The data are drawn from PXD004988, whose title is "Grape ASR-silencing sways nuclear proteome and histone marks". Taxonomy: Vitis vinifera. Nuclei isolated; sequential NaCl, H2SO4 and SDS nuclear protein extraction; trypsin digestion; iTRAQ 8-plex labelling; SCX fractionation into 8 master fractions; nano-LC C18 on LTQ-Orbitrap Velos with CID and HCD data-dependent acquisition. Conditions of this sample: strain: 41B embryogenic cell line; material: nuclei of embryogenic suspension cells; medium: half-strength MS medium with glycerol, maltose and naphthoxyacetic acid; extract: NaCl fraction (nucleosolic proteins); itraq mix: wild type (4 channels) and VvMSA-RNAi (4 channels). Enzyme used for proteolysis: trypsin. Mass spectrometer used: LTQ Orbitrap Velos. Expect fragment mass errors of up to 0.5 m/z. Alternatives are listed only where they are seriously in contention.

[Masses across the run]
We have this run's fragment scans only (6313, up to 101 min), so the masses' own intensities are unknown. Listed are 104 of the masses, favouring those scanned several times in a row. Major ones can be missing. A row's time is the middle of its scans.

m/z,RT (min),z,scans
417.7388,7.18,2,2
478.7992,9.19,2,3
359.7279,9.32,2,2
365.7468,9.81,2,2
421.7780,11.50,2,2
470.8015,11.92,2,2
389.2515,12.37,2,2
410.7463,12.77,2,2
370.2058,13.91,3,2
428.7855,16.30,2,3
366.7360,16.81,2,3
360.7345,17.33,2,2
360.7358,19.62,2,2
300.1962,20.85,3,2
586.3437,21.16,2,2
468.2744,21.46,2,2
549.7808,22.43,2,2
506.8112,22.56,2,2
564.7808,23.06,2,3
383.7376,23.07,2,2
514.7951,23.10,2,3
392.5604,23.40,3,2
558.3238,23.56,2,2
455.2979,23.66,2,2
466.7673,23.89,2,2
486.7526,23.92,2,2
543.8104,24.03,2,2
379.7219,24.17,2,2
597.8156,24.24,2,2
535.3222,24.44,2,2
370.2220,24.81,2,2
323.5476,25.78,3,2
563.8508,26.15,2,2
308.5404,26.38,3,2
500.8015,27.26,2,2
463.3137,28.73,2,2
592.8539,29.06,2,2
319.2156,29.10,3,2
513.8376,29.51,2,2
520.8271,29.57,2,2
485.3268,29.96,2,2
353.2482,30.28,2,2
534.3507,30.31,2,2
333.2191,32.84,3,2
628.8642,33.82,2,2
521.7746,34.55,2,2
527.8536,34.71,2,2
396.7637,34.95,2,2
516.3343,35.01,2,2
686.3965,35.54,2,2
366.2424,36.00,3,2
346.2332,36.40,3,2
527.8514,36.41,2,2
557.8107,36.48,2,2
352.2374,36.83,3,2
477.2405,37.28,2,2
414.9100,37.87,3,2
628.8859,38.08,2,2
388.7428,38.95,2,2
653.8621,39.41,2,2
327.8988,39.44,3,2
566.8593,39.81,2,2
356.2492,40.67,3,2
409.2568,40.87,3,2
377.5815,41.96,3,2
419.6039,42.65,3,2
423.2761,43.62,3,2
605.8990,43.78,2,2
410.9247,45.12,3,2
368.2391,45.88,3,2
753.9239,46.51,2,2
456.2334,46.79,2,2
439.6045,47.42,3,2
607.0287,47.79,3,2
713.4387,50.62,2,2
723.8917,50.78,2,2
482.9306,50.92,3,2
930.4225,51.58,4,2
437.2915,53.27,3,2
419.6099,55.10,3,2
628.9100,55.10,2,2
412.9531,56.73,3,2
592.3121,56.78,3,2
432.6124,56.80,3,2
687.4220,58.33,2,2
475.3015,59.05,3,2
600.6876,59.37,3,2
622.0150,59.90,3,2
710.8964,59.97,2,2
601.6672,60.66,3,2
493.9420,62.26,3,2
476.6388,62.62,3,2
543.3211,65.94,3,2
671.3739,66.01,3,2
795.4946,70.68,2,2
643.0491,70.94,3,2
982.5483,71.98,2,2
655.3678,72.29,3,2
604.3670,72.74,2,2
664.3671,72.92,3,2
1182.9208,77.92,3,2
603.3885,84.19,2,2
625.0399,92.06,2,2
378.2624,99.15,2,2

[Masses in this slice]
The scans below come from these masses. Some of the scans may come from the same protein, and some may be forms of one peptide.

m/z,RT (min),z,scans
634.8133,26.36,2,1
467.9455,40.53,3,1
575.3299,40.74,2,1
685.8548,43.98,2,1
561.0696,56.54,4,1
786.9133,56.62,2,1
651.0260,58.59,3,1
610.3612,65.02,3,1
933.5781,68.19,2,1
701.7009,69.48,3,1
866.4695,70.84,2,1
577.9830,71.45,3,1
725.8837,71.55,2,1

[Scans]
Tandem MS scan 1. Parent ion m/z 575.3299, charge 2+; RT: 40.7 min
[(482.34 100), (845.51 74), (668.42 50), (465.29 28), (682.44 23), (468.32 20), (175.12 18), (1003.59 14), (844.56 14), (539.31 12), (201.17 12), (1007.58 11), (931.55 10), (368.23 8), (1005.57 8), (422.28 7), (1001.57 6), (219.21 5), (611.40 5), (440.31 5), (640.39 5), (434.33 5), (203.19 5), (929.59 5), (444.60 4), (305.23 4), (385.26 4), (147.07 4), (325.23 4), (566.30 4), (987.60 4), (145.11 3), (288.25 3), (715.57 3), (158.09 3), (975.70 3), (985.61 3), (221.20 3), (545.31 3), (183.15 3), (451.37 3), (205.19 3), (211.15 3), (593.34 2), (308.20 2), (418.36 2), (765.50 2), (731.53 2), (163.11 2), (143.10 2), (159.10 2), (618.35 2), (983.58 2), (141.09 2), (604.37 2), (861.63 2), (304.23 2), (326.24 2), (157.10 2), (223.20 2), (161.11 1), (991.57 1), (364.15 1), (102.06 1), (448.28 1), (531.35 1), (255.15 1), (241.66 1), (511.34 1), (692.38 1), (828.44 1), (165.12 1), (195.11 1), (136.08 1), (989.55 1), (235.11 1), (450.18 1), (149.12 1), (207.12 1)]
Explained peaks:
175.12 y1 +R
288.25 y2 +I
385.26 y3 +P
482.34 y4 +P
611.40 y5 +E
682.44 y6 +A
468.32 b1 +[iTRAQ8plex]-Y
539.31 b2 +A
668.42 b3 +E
765.50 b4 +P
975.70 b6 +PI
158.09 y1-NH3
368.23 y3-NH3
465.29 y4-NH3
593.34 y5-H2O
844.56 b5-H2O
845.51 b5-NH3
440.31 a1
640.39 a3
Putative IDs:
1. [iTRAQ8plex]-YAEPPIR (90%)
From: RRM domain-containing protein (VitviT2T_004212, A0ABY9BPA2)

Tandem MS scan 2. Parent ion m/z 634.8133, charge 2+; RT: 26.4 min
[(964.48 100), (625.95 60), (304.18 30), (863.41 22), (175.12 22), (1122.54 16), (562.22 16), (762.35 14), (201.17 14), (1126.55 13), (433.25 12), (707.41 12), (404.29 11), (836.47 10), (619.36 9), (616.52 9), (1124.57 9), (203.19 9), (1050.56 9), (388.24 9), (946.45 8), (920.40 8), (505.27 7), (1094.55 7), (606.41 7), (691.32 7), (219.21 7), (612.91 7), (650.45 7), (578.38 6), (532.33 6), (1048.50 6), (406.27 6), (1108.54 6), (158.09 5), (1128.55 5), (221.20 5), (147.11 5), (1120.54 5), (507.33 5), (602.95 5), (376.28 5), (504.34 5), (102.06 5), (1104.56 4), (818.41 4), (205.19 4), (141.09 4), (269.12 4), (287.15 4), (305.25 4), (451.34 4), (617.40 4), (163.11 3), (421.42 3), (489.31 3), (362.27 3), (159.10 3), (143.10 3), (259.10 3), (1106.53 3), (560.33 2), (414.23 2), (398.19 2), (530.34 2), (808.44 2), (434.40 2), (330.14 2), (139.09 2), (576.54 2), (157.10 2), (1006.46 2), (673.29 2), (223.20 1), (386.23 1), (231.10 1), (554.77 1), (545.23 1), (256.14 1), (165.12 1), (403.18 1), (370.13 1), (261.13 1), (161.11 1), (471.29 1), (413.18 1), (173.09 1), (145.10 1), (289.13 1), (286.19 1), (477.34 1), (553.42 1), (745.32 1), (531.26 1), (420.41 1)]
Explained peaks:
175.12 y1 +R
304.18 y2 +E
433.25 y3 +E
562.22 y4 +E
691.32 y5 +E
762.35 y6 +A
863.41 y7 +T
406.27 b1 +[iTRAQ8plex]-T
507.33 b2 +T
578.38 b3 +A
707.41 b4 +E
836.47 b5 +E
1094.55 b7 +EE
158.09 y1-NH3
287.15 y2-NH3
489.31 b2-H2O
560.33 b3-H2O
818.41 b5-H2O
625.95 precursor-H2O++
434.40 y3 iso1
Putative IDs:
1. [iTRAQ8plex]-TTAEEEER (98%)
From: Wbp11/ELF5/Saf1 N-terminal domain-containing protein (VIT_17s0000g05450, D7SII5)

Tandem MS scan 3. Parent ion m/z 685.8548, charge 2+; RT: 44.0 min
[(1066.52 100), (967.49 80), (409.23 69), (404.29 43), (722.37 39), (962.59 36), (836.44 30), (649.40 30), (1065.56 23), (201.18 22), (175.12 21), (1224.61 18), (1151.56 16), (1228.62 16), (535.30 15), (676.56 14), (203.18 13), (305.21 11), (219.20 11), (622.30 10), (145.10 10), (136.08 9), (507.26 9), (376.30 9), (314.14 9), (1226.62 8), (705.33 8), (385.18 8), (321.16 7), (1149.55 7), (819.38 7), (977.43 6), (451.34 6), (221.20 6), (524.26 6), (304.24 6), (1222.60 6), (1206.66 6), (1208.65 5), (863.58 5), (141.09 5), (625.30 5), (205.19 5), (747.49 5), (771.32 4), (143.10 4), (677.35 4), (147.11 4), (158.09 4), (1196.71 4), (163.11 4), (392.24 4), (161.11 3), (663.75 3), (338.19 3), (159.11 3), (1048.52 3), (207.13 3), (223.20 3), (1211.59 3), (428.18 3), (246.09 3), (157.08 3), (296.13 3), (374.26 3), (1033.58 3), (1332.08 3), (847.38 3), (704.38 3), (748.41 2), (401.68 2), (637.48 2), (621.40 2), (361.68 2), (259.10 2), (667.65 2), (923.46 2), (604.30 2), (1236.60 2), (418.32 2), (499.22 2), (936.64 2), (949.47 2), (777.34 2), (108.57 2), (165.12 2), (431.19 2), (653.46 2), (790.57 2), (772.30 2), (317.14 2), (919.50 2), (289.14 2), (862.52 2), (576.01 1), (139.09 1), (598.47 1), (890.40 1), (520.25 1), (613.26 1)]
Explained peaks:
175.12 y1 +R
338.19 y2 +Y
409.23 y3 +A
524.26 y4 +D
625.30 y5 +T
722.37 y6 +P
361.68 y6++
836.44 y7 +N
967.49 y8 +M
404.29 b1 +[iTRAQ8plex]-V
535.30 b2 +M
649.40 b3 +N
847.38 b5 +PT
962.59 b6 +D
1033.58 b7 +A
1196.71 b8 +Y
157.08 y1-H2O
158.09 y1-NH3
321.16 y2-NH3
392.24 y3-NH3
704.38 y6-H2O
705.33 y6-NH3
819.38 y7-NH3
949.47 y8-H2O
376.30 a1
621.40 a3
507.26 a2 or y4-NH3
136.08 Imm-Y
Putative IDs:
1. [iTRAQ8plex]-VMNPTDAYR (99%)
From: Wbp11/ELF5/Saf1 N-terminal domain-containing protein (VIT_17s0000g05450, D7SII5)

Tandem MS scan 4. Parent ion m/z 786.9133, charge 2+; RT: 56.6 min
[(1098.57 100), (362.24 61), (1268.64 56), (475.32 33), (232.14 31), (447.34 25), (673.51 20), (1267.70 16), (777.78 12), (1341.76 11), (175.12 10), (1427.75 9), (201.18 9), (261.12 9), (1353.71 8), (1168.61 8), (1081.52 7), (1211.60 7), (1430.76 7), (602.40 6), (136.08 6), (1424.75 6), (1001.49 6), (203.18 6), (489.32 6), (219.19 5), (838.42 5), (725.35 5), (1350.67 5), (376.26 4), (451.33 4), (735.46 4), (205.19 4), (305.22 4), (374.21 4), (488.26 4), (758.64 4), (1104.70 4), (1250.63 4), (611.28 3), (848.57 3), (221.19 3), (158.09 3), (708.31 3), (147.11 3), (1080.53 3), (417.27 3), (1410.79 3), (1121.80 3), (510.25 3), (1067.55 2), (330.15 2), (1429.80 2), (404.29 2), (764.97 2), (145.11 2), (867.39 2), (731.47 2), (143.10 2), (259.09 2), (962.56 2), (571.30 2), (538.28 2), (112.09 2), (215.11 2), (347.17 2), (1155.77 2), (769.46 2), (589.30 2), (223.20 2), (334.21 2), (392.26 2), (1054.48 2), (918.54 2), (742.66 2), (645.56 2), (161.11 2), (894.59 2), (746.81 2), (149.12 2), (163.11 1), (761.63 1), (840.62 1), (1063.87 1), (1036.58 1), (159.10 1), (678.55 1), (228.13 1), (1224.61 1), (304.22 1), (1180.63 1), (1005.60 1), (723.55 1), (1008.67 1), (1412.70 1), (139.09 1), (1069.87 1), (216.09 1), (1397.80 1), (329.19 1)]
Explained peaks:
175.12 y1 +R
232.14 y2 +G
347.17 y3 +D
510.25 y4 +Y
611.28 y5 +T
725.35 y6 +N
838.42 y7 +L
1001.49 y8 +Y
1098.57 y9 +P
1211.60 y10 +I
362.24 b1 +[iTRAQ8plex]-G
475.32 b2 +I
735.46 b4 +PY
848.57 b5 +L
962.56 b6 +N
1341.76 b9 +TYD
158.09 y1-NH3
330.15 y3-NH3
708.31 y6-NH3
1080.53 y9-H2O
1081.52 y9-NH3
447.34 a2
777.78 precursor-H2O++
136.08 Imm-Y
Putative IDs:
1. [iTRAQ8plex]-GIPYLNTYDGR (99%)
From: 40S ribosomal protein S4 (RPS4_7, A0A438FAA2)

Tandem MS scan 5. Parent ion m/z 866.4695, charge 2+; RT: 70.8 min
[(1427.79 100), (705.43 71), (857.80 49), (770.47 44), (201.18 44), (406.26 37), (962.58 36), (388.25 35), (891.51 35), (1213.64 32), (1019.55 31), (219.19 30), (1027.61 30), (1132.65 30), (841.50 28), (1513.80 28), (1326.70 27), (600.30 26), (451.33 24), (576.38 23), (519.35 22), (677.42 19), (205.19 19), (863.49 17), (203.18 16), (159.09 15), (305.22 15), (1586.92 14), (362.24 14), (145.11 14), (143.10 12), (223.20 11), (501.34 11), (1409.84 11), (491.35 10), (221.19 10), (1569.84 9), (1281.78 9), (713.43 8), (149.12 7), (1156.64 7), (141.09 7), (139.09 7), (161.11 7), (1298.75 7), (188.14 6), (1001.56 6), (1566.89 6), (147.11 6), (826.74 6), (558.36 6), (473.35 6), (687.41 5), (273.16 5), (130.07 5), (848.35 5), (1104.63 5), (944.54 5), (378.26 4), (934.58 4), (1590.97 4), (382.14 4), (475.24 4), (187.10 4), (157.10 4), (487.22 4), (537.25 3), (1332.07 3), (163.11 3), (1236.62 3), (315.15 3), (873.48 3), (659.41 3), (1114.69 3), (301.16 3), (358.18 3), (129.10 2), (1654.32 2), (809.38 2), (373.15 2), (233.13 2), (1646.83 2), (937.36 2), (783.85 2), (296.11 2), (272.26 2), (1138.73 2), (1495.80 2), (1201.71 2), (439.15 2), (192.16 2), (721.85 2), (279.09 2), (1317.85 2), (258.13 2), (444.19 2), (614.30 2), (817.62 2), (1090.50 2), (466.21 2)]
Explained peaks:
451.33 y1 +K[iTRAQ8plex]
600.30 y2 +C[Methylthio]
713.43 y3 +L
770.47 y4 +G
841.50 y5 +A
1027.61 y6 +W
1156.64 y7 +E
1213.64 y8 +G
1326.70 y9 +L
406.26 b1 +[iTRAQ8plex]-T
519.35 b2 +L
576.38 b3 +G
705.43 b4 +E
891.51 b5 +W
962.58 b6 +A
1019.55 b7 +G
1132.65 b8 +L
1281.78 b9 +C[Methylthio]
1138.73 y7-H2O
501.34 b2-H2O
558.36 b3-H2O
687.41 b4-H2O
873.48 b5-H2O
944.54 b6-H2O
1001.56 b7-H2O
1114.69 b8-H2O
378.26 a1
491.35 a2
677.42 a4
863.49 a5
934.58 a6
1104.63 a8
857.80 precursor-H2O++
159.09 Imm-W
Putative IDs:
1. [iTRAQ8plex]-TLGEWAGLC[Methylthio]K[iTRAQ8plex] (99%)
From: 40S ribosomal protein S12 (VIT_09s0070g00050, D7U865)

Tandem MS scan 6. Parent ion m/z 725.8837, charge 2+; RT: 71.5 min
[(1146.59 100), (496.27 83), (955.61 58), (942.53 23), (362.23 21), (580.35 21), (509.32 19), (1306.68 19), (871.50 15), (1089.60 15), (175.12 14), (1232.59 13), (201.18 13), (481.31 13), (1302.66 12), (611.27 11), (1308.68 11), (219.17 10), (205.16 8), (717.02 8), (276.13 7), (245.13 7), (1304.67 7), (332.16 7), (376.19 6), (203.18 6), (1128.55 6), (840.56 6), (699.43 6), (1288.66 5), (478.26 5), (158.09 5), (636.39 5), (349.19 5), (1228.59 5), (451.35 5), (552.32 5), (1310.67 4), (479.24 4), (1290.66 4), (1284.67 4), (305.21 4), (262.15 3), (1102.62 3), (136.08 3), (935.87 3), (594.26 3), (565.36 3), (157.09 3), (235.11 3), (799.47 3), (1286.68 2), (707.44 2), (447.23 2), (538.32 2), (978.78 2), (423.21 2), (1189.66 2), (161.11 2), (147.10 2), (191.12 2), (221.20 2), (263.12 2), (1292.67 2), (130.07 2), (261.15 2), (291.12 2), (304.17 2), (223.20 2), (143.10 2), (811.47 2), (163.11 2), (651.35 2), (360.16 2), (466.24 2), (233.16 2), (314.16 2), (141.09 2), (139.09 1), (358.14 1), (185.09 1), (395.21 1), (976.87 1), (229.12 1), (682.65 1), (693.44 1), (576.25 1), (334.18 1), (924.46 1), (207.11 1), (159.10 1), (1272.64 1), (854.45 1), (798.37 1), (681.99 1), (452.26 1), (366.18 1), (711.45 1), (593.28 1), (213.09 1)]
Explained peaks:
175.12 y1 +R
262.15 y2 +S
349.19 y3 +S
496.27 y4 +F
611.27 y5 +D
871.50 y7 +FL
942.53 y8 +A
1089.60 y9 +F
362.23 b1 +[iTRAQ8plex]-G
509.32 b2 +F
580.35 b3 +A
840.56 b5 +FL
955.61 b6 +D
1102.62 b7 +F
1189.66 b8 +S
157.09 y1-H2O
158.09 y1-NH3
245.13 y2-NH3
332.16 y3-NH3
478.26 y4-H2O
594.26 y5-NH3
707.44 y6-NH3
481.31 a2
552.32 a3
699.43 a4
717.02 precursor-H2O++
Putative IDs:
1. [iTRAQ8plex]-GFAFLDFSSR (98%)
From: RRM domain-containing protein (VitviT2T_004212, A0ABY9BPA2)

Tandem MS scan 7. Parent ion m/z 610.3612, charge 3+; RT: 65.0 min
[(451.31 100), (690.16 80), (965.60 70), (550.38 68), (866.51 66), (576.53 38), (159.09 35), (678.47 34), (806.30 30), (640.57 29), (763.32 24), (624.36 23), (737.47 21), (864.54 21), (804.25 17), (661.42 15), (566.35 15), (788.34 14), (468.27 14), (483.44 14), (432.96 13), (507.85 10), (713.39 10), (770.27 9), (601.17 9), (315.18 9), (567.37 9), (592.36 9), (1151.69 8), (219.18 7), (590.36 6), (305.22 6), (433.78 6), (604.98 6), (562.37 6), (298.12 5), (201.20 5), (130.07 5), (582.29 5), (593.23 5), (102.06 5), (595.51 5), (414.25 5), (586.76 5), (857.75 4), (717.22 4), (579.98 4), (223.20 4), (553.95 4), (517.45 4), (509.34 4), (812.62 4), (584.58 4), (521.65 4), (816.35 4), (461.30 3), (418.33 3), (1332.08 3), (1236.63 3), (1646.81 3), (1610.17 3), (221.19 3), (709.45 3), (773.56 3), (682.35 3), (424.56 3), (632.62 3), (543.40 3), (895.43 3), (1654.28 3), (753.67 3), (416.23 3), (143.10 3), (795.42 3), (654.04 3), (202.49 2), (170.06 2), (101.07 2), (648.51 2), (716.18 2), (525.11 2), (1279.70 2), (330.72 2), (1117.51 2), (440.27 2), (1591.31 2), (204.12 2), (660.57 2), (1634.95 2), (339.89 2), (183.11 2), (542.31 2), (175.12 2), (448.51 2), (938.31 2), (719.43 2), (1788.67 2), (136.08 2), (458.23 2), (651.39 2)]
Explained peaks:
451.31 y1 +K[iTRAQ8plex]
550.38 y2 +V
678.47 y3 +Q
339.89 y3++
864.54 y4 +W
432.96 y4++
468.27 b1 +[iTRAQ8plex]-Y
624.36 b3 +VG
737.47 b4 +I
866.51 b5 +E
965.60 b6 +V
483.44 b6++
1151.69 b7 +W
576.53 b7++
1279.70 b8 +Q
640.57 b8++
690.16 b9++ +V
661.42 y3-NH3
440.27 a1
709.45 a4
136.08 Imm-Y
159.09 Imm-W
Putative IDs:
1. [iTRAQ8plex]-YVGIEVWQVK[iTRAQ8plex] (99%)
From: Calreticulin-3 (CRT3_0, A0A438CS35)

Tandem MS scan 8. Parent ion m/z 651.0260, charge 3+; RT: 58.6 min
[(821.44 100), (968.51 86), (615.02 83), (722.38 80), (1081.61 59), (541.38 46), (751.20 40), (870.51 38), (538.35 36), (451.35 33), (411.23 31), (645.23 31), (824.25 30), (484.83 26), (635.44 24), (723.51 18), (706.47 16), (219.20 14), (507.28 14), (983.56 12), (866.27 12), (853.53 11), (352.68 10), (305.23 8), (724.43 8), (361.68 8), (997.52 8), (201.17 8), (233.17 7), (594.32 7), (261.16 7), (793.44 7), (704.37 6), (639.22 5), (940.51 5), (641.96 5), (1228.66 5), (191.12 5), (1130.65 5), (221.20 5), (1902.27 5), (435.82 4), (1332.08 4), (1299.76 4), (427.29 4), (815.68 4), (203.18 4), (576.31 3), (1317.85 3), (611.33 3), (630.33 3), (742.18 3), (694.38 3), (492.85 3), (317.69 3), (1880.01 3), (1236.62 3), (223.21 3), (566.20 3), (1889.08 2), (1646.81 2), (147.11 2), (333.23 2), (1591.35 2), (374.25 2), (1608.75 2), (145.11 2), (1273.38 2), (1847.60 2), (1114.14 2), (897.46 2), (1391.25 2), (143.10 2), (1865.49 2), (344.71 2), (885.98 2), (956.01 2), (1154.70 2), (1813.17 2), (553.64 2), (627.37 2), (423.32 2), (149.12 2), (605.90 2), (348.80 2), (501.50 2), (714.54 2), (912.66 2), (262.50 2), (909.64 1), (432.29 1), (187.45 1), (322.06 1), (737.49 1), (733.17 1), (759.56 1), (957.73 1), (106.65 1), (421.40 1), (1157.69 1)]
Explained peaks:
451.35 y1 +K[iTRAQ8plex]
538.35 y2 +S
870.51 y5 +FAN
435.82 y5++
983.56 y6 +L
1130.65 y7 +F
507.28 b2 +[iTRAQ8plex]-SD
594.32 b3 +S
722.38 b4 +Q
361.68 b4++
821.44 b5 +V
411.23 b5++
968.51 b6 +F
484.83 b6++
1081.61 b7 +L
541.38 b7++
1228.66 b8 +F
615.02 b8++
1299.76 b9 +A
751.20 b11++ +NS
635.44 y3-NH3
706.47 y4-NH3
853.53 y5-NH3
576.31 b3-H2O
704.37 b4-H2O
694.38 a4
793.44 a5
645.23 precursor-H2O+++
Putative IDs:
1. [iTRAQ8plex]-SDSQVFLFANSK[iTRAQ8plex] (99%)
From: 60S ribosomal protein L24 (RPL24_0, A0A438CYQ4)

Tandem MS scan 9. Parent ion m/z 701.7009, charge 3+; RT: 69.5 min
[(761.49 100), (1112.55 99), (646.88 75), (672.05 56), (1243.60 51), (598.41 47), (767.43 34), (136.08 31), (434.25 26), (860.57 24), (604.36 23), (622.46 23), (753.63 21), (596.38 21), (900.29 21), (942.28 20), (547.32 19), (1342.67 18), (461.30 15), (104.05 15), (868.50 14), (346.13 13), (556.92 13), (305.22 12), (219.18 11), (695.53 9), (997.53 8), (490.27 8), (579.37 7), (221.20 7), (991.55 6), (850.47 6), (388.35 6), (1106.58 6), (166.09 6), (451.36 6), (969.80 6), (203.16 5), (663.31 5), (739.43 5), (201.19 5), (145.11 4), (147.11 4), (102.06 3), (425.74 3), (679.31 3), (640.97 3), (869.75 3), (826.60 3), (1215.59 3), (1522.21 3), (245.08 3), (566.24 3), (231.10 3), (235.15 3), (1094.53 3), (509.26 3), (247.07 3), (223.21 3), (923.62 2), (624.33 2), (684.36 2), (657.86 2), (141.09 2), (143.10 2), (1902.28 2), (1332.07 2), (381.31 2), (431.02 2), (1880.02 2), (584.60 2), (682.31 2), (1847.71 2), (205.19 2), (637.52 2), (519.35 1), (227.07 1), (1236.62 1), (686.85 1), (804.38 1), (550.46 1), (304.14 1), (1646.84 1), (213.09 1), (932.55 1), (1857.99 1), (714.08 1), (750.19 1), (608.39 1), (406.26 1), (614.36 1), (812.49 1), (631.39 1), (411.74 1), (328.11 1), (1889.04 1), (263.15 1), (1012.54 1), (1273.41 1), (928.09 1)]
Explained peaks:
166.09 y1 +F
598.41 y2 +K[iTRAQ8plex]
761.49 y3 +Y
860.57 y4 +V
991.55 y5 +M
1106.58 y6 +D
434.25 b1 +[iTRAQ8plex]-E
547.32 b2 +L
604.36 b3 +G
767.43 b4 +Y
868.50 b5 +T
997.53 b6 +E
1112.55 b7 +D
556.92 b7++
1243.60 b8 +M
622.46 b8++
1342.67 b9 +V
672.05 b9++
753.63 b10++ +Y
969.80 b11++ +K[iTRAQ8plex]
826.60 y11-H2O++
850.47 b5-H2O
490.27 b6-H2O++
1094.53 b7-H2O
739.43 a4
104.05 Imm-M
136.08 Imm-Y
Putative IDs:
1. [iTRAQ8plex]-ELGYTEDMVYK[iTRAQ8plex]F (99%)
From: NADH-cytochrome b5 reductase (VITISV_011680, A5BHH9)

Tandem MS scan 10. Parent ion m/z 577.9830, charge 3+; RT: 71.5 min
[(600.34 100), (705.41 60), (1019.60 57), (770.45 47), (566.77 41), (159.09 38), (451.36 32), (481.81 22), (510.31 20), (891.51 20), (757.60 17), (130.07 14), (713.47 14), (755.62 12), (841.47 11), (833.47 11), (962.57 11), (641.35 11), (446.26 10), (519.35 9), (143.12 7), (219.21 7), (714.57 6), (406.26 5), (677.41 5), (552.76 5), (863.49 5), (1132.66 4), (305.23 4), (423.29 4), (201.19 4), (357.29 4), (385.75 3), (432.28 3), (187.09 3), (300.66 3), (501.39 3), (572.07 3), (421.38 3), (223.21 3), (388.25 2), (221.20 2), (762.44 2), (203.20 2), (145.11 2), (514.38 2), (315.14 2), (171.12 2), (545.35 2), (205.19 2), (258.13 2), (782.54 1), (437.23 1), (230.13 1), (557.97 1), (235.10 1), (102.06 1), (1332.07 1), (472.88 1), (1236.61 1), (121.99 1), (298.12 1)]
The same neutral mass as scan 5, at another charge. Recurring here: that scan's b6, b7, b8, y1, y2, y3, y4 and y5.
Explained peaks:
451.36 y1 +K[iTRAQ8plex]
600.34 y2 +C[Methylthio]
300.66 y2++
713.47 y3 +L
357.29 y3++
770.45 y4 +G
385.75 y4++
841.47 y5 +A
421.38 y5++
406.26 b1 +[iTRAQ8plex]-T
519.35 b2 +L
705.41 b4 +GE
891.51 b5 +W
446.26 b5++
962.57 b6 +A
481.81 b6++
1019.60 b7 +G
510.31 b7++
1132.66 b8 +L
566.77 b8++
641.35 b9++ +C[Methylthio]
677.41 a4
572.07 precursor-H2O+++
159.09 Imm-W
714.57 y3 iso1
Putative IDs:
1. [iTRAQ8plex]-TLGEWAGLC[Methylthio]K[iTRAQ8plex] (99%)
From: 40S ribosomal protein S12 (VIT_09s0070g00050, D7U865)

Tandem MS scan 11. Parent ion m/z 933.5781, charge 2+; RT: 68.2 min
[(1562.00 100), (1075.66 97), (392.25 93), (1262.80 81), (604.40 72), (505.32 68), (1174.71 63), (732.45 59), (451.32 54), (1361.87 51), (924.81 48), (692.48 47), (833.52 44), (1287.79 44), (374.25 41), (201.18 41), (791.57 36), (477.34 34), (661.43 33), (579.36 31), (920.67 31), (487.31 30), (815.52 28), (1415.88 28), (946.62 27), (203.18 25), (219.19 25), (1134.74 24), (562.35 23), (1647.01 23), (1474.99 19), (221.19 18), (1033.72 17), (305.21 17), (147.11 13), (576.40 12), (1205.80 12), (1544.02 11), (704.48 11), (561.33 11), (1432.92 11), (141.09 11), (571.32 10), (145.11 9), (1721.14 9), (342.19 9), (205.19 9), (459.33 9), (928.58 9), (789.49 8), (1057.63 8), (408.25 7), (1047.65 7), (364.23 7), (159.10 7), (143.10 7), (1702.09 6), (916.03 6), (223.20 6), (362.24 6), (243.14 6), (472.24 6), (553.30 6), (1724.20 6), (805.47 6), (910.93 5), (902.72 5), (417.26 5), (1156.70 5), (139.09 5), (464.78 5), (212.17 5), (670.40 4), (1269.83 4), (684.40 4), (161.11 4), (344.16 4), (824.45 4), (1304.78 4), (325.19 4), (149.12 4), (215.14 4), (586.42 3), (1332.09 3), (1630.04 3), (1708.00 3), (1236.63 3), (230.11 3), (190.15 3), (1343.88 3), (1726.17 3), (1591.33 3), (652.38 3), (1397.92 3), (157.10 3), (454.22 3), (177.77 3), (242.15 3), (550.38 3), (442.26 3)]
Explained peaks:
451.32 y1 +K[iTRAQ8plex]
579.36 y2 +Q
692.48 y3 +I
791.57 y4 +V
920.67 y5 +E
1033.72 y6 +L
1134.74 y7 +T
1205.80 y8 +A
1262.80 y9 +G
1361.87 y10 +V
1474.99 y11 +I
392.25 b1 +[iTRAQ8plex]-S
505.32 b2 +I
604.40 b3 +V
661.43 b4 +G
732.45 b5 +A
833.52 b6 +T
946.62 b7 +L
1075.66 b8 +E
1174.71 b9 +V
1287.79 b10 +I
1415.88 b11 +Q
561.33 y2-H2O
562.35 y2-NH3
1343.88 y10-H2O
487.31 b2-H2O
586.42 b3-H2O
815.52 b6-H2O
928.58 b7-H2O
1057.63 b8-H2O
1156.70 b9-H2O
1269.83 b10-H2O
1397.92 b11-H2O
364.23 a1
477.34 a2
576.40 a3
704.48 a5
805.47 a6
1047.65 a8
924.81 precursor-H2O++
Putative IDs:
1. [iTRAQ8plex]-SIVGATLEVIQK[iTRAQ8plex] (99%)
From: a variant or close relative of 60S ribosomal protein L24 (RPL24_0, A0A438CYQ4)

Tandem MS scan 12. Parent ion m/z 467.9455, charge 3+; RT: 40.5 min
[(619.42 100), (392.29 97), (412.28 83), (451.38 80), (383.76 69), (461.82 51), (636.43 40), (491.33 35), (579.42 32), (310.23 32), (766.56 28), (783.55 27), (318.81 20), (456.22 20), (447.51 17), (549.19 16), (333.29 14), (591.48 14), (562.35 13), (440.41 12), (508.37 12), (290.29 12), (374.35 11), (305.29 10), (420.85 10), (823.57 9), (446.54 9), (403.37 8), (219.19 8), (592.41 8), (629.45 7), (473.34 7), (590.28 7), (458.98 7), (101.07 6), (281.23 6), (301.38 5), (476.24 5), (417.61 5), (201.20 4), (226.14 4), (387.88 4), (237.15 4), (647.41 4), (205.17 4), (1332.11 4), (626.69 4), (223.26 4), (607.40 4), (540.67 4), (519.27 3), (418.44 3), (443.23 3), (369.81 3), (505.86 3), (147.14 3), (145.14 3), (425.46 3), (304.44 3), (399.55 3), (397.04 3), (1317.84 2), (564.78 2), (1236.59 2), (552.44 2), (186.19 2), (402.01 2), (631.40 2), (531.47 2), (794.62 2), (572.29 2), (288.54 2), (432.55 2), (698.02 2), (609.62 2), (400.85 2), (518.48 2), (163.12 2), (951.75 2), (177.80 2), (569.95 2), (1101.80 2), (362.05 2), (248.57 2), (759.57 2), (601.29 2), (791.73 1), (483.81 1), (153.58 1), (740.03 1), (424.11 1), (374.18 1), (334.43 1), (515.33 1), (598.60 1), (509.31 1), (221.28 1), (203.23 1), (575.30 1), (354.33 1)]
Explained peaks:
451.38 y1 +K[iTRAQ8plex]
579.42 y2 +Q
290.29 y2++
636.43 y3 +G
318.81 y3++
783.55 y4 +F
456.22 y5++ +Q
505.86 y6++ +V
491.33 b2 +[iTRAQ8plex]-SV
619.42 b3 +Q
310.23 b3++
766.56 b4 +F
383.76 b4++
823.57 b5 +G
412.28 b5++
476.24 b6++ +Q
562.35 y2-NH3
473.34 b2-H2O
403.37 b5-H2O++
591.48 a3
392.29 b1 or y4++
461.82 precursor-H2O+++
Putative IDs:
1. [iTRAQ8plex]-SVQFGQK[iTRAQ8plex] (99%)
From: 40S ribosomal protein S4 (RPS4_7, A0A438FAA2)

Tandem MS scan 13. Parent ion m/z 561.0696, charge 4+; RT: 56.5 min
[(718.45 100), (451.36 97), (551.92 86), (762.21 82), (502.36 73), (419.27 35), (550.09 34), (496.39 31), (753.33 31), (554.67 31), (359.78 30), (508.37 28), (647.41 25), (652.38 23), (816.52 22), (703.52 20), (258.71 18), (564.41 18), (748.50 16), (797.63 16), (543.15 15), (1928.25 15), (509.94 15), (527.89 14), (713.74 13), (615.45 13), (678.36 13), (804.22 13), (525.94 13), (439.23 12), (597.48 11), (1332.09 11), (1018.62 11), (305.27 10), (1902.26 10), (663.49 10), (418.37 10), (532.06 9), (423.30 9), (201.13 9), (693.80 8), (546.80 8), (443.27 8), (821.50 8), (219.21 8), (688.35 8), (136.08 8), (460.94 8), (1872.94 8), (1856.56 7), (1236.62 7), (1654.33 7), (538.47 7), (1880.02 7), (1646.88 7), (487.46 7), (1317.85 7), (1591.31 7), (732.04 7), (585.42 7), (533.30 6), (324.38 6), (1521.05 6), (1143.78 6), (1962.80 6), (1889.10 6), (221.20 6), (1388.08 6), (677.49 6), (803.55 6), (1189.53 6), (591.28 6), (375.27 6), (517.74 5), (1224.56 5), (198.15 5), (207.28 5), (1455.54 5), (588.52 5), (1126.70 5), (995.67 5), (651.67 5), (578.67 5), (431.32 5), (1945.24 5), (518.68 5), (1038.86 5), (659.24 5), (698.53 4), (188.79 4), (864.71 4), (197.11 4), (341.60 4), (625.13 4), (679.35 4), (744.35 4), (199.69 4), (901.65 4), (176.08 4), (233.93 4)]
Explained peaks:
451.36 y1 +K[iTRAQ8plex]
748.50 y4 +PTV
423.30 y5++ +P
713.74 y11++
762.21 y12++ +P
797.63 y13++ +A
419.27 b1 +[iTRAQ8plex]-N
258.71 b2++ +P
647.41 b3 +M
718.45 b4 +A
359.78 b4++
1126.70 b8
698.53 b11++ +PDG
554.67 b8-H2O++
Putative IDs:
1. [iTRAQ8plex]-NPMAPPTIPDGPPTVK[iTRAQ8plex] selected as M+1 (99%)
From: C3H1-type domain-containing protein (VitviT2T_020680, A0ABY9D4K4)

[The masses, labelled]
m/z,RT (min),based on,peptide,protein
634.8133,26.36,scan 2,[iTRAQ8plex]-TTAEEEER,Wbp11/ELF5/Saf1 N-terminal domain-containing protein (D7SII5)
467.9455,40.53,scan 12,[iTRAQ8plex]-SVQFGQK[iTRAQ8plex],40S ribosomal protein S4 (A0A438FAA2)
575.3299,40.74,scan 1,[iTRAQ8plex]-YAEPPIR,RRM domain-containing protein (A0ABY9BPA2)
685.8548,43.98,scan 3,[iTRAQ8plex]-VMNPTDAYR,Wbp11/ELF5/Saf1 N-terminal domain-containing protein (D7SII5)
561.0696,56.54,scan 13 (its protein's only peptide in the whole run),[iTRAQ8plex]-NPMAPPTIPDGPPTVK[iTRAQ8plex] selected as M+1,C3H1-type domain-containing protein (A0ABY9D4K4) (rests on one peptide)
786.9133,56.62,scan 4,[iTRAQ8plex]-GIPYLNTYDGR,40S ribosomal protein S4 (A0A438FAA2)
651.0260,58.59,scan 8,[iTRAQ8plex]-SDSQVFLFANSK[iTRAQ8plex],60S ribosomal protein L24 (A0A438CYQ4)
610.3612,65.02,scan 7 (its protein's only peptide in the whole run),[iTRAQ8plex]-YVGIEVWQVK[iTRAQ8plex],Calreticulin-3 (A0A438CS35) (rests on one peptide)
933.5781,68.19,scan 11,[iTRAQ8plex]-SIVGATLEVIQK[iTRAQ8plex],a variant or close relative of 60S ribosomal protein L24 (A0A438CYQ4)
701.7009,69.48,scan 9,[iTRAQ8plex]-ELGYTEDMVYK[iTRAQ8plex]F,NADH-cytochrome b5 reductase (A5BHH9)
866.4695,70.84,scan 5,[iTRAQ8plex]-TLGEWAGLC[Methylthio]K[iTRAQ8plex],40S ribosomal protein S12 (D7U865)
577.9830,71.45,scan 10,[iTRAQ8plex]-TLGEWAGLC[Methylthio]K[iTRAQ8plex],40S ribosomal protein S12 (D7U865)
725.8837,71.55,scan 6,[iTRAQ8plex]-GFAFLDFSSR,RRM domain-containing protein (A0ABY9BPA2)

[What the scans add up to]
- Scans 1 and 6: 2 peptides of RRM domain-containing protein (VitviT2T_004212, A0ABY9BPA2). These scans cover residues 250-259 and 587-593 of its 842 residues.
- Scans 2 and 3: 2 peptides of Wbp11/ELF5/Saf1 N-terminal domain-containing protein (VIT_17s0000g05450, D7SII5). These scans cover residues 8-16 and 112-119 of its 533 residues.
- Scans 4 and 12: 2 peptides of 40S ribosomal protein S4 (RPS4_7, A0A438FAA2). These scans cover residues 179-196 of its 315 residues.
- Scans 8 and 11: 2 peptides of 60S ribosomal protein L24 (RPL24_0, A0A438CYQ4) or of its close relatives.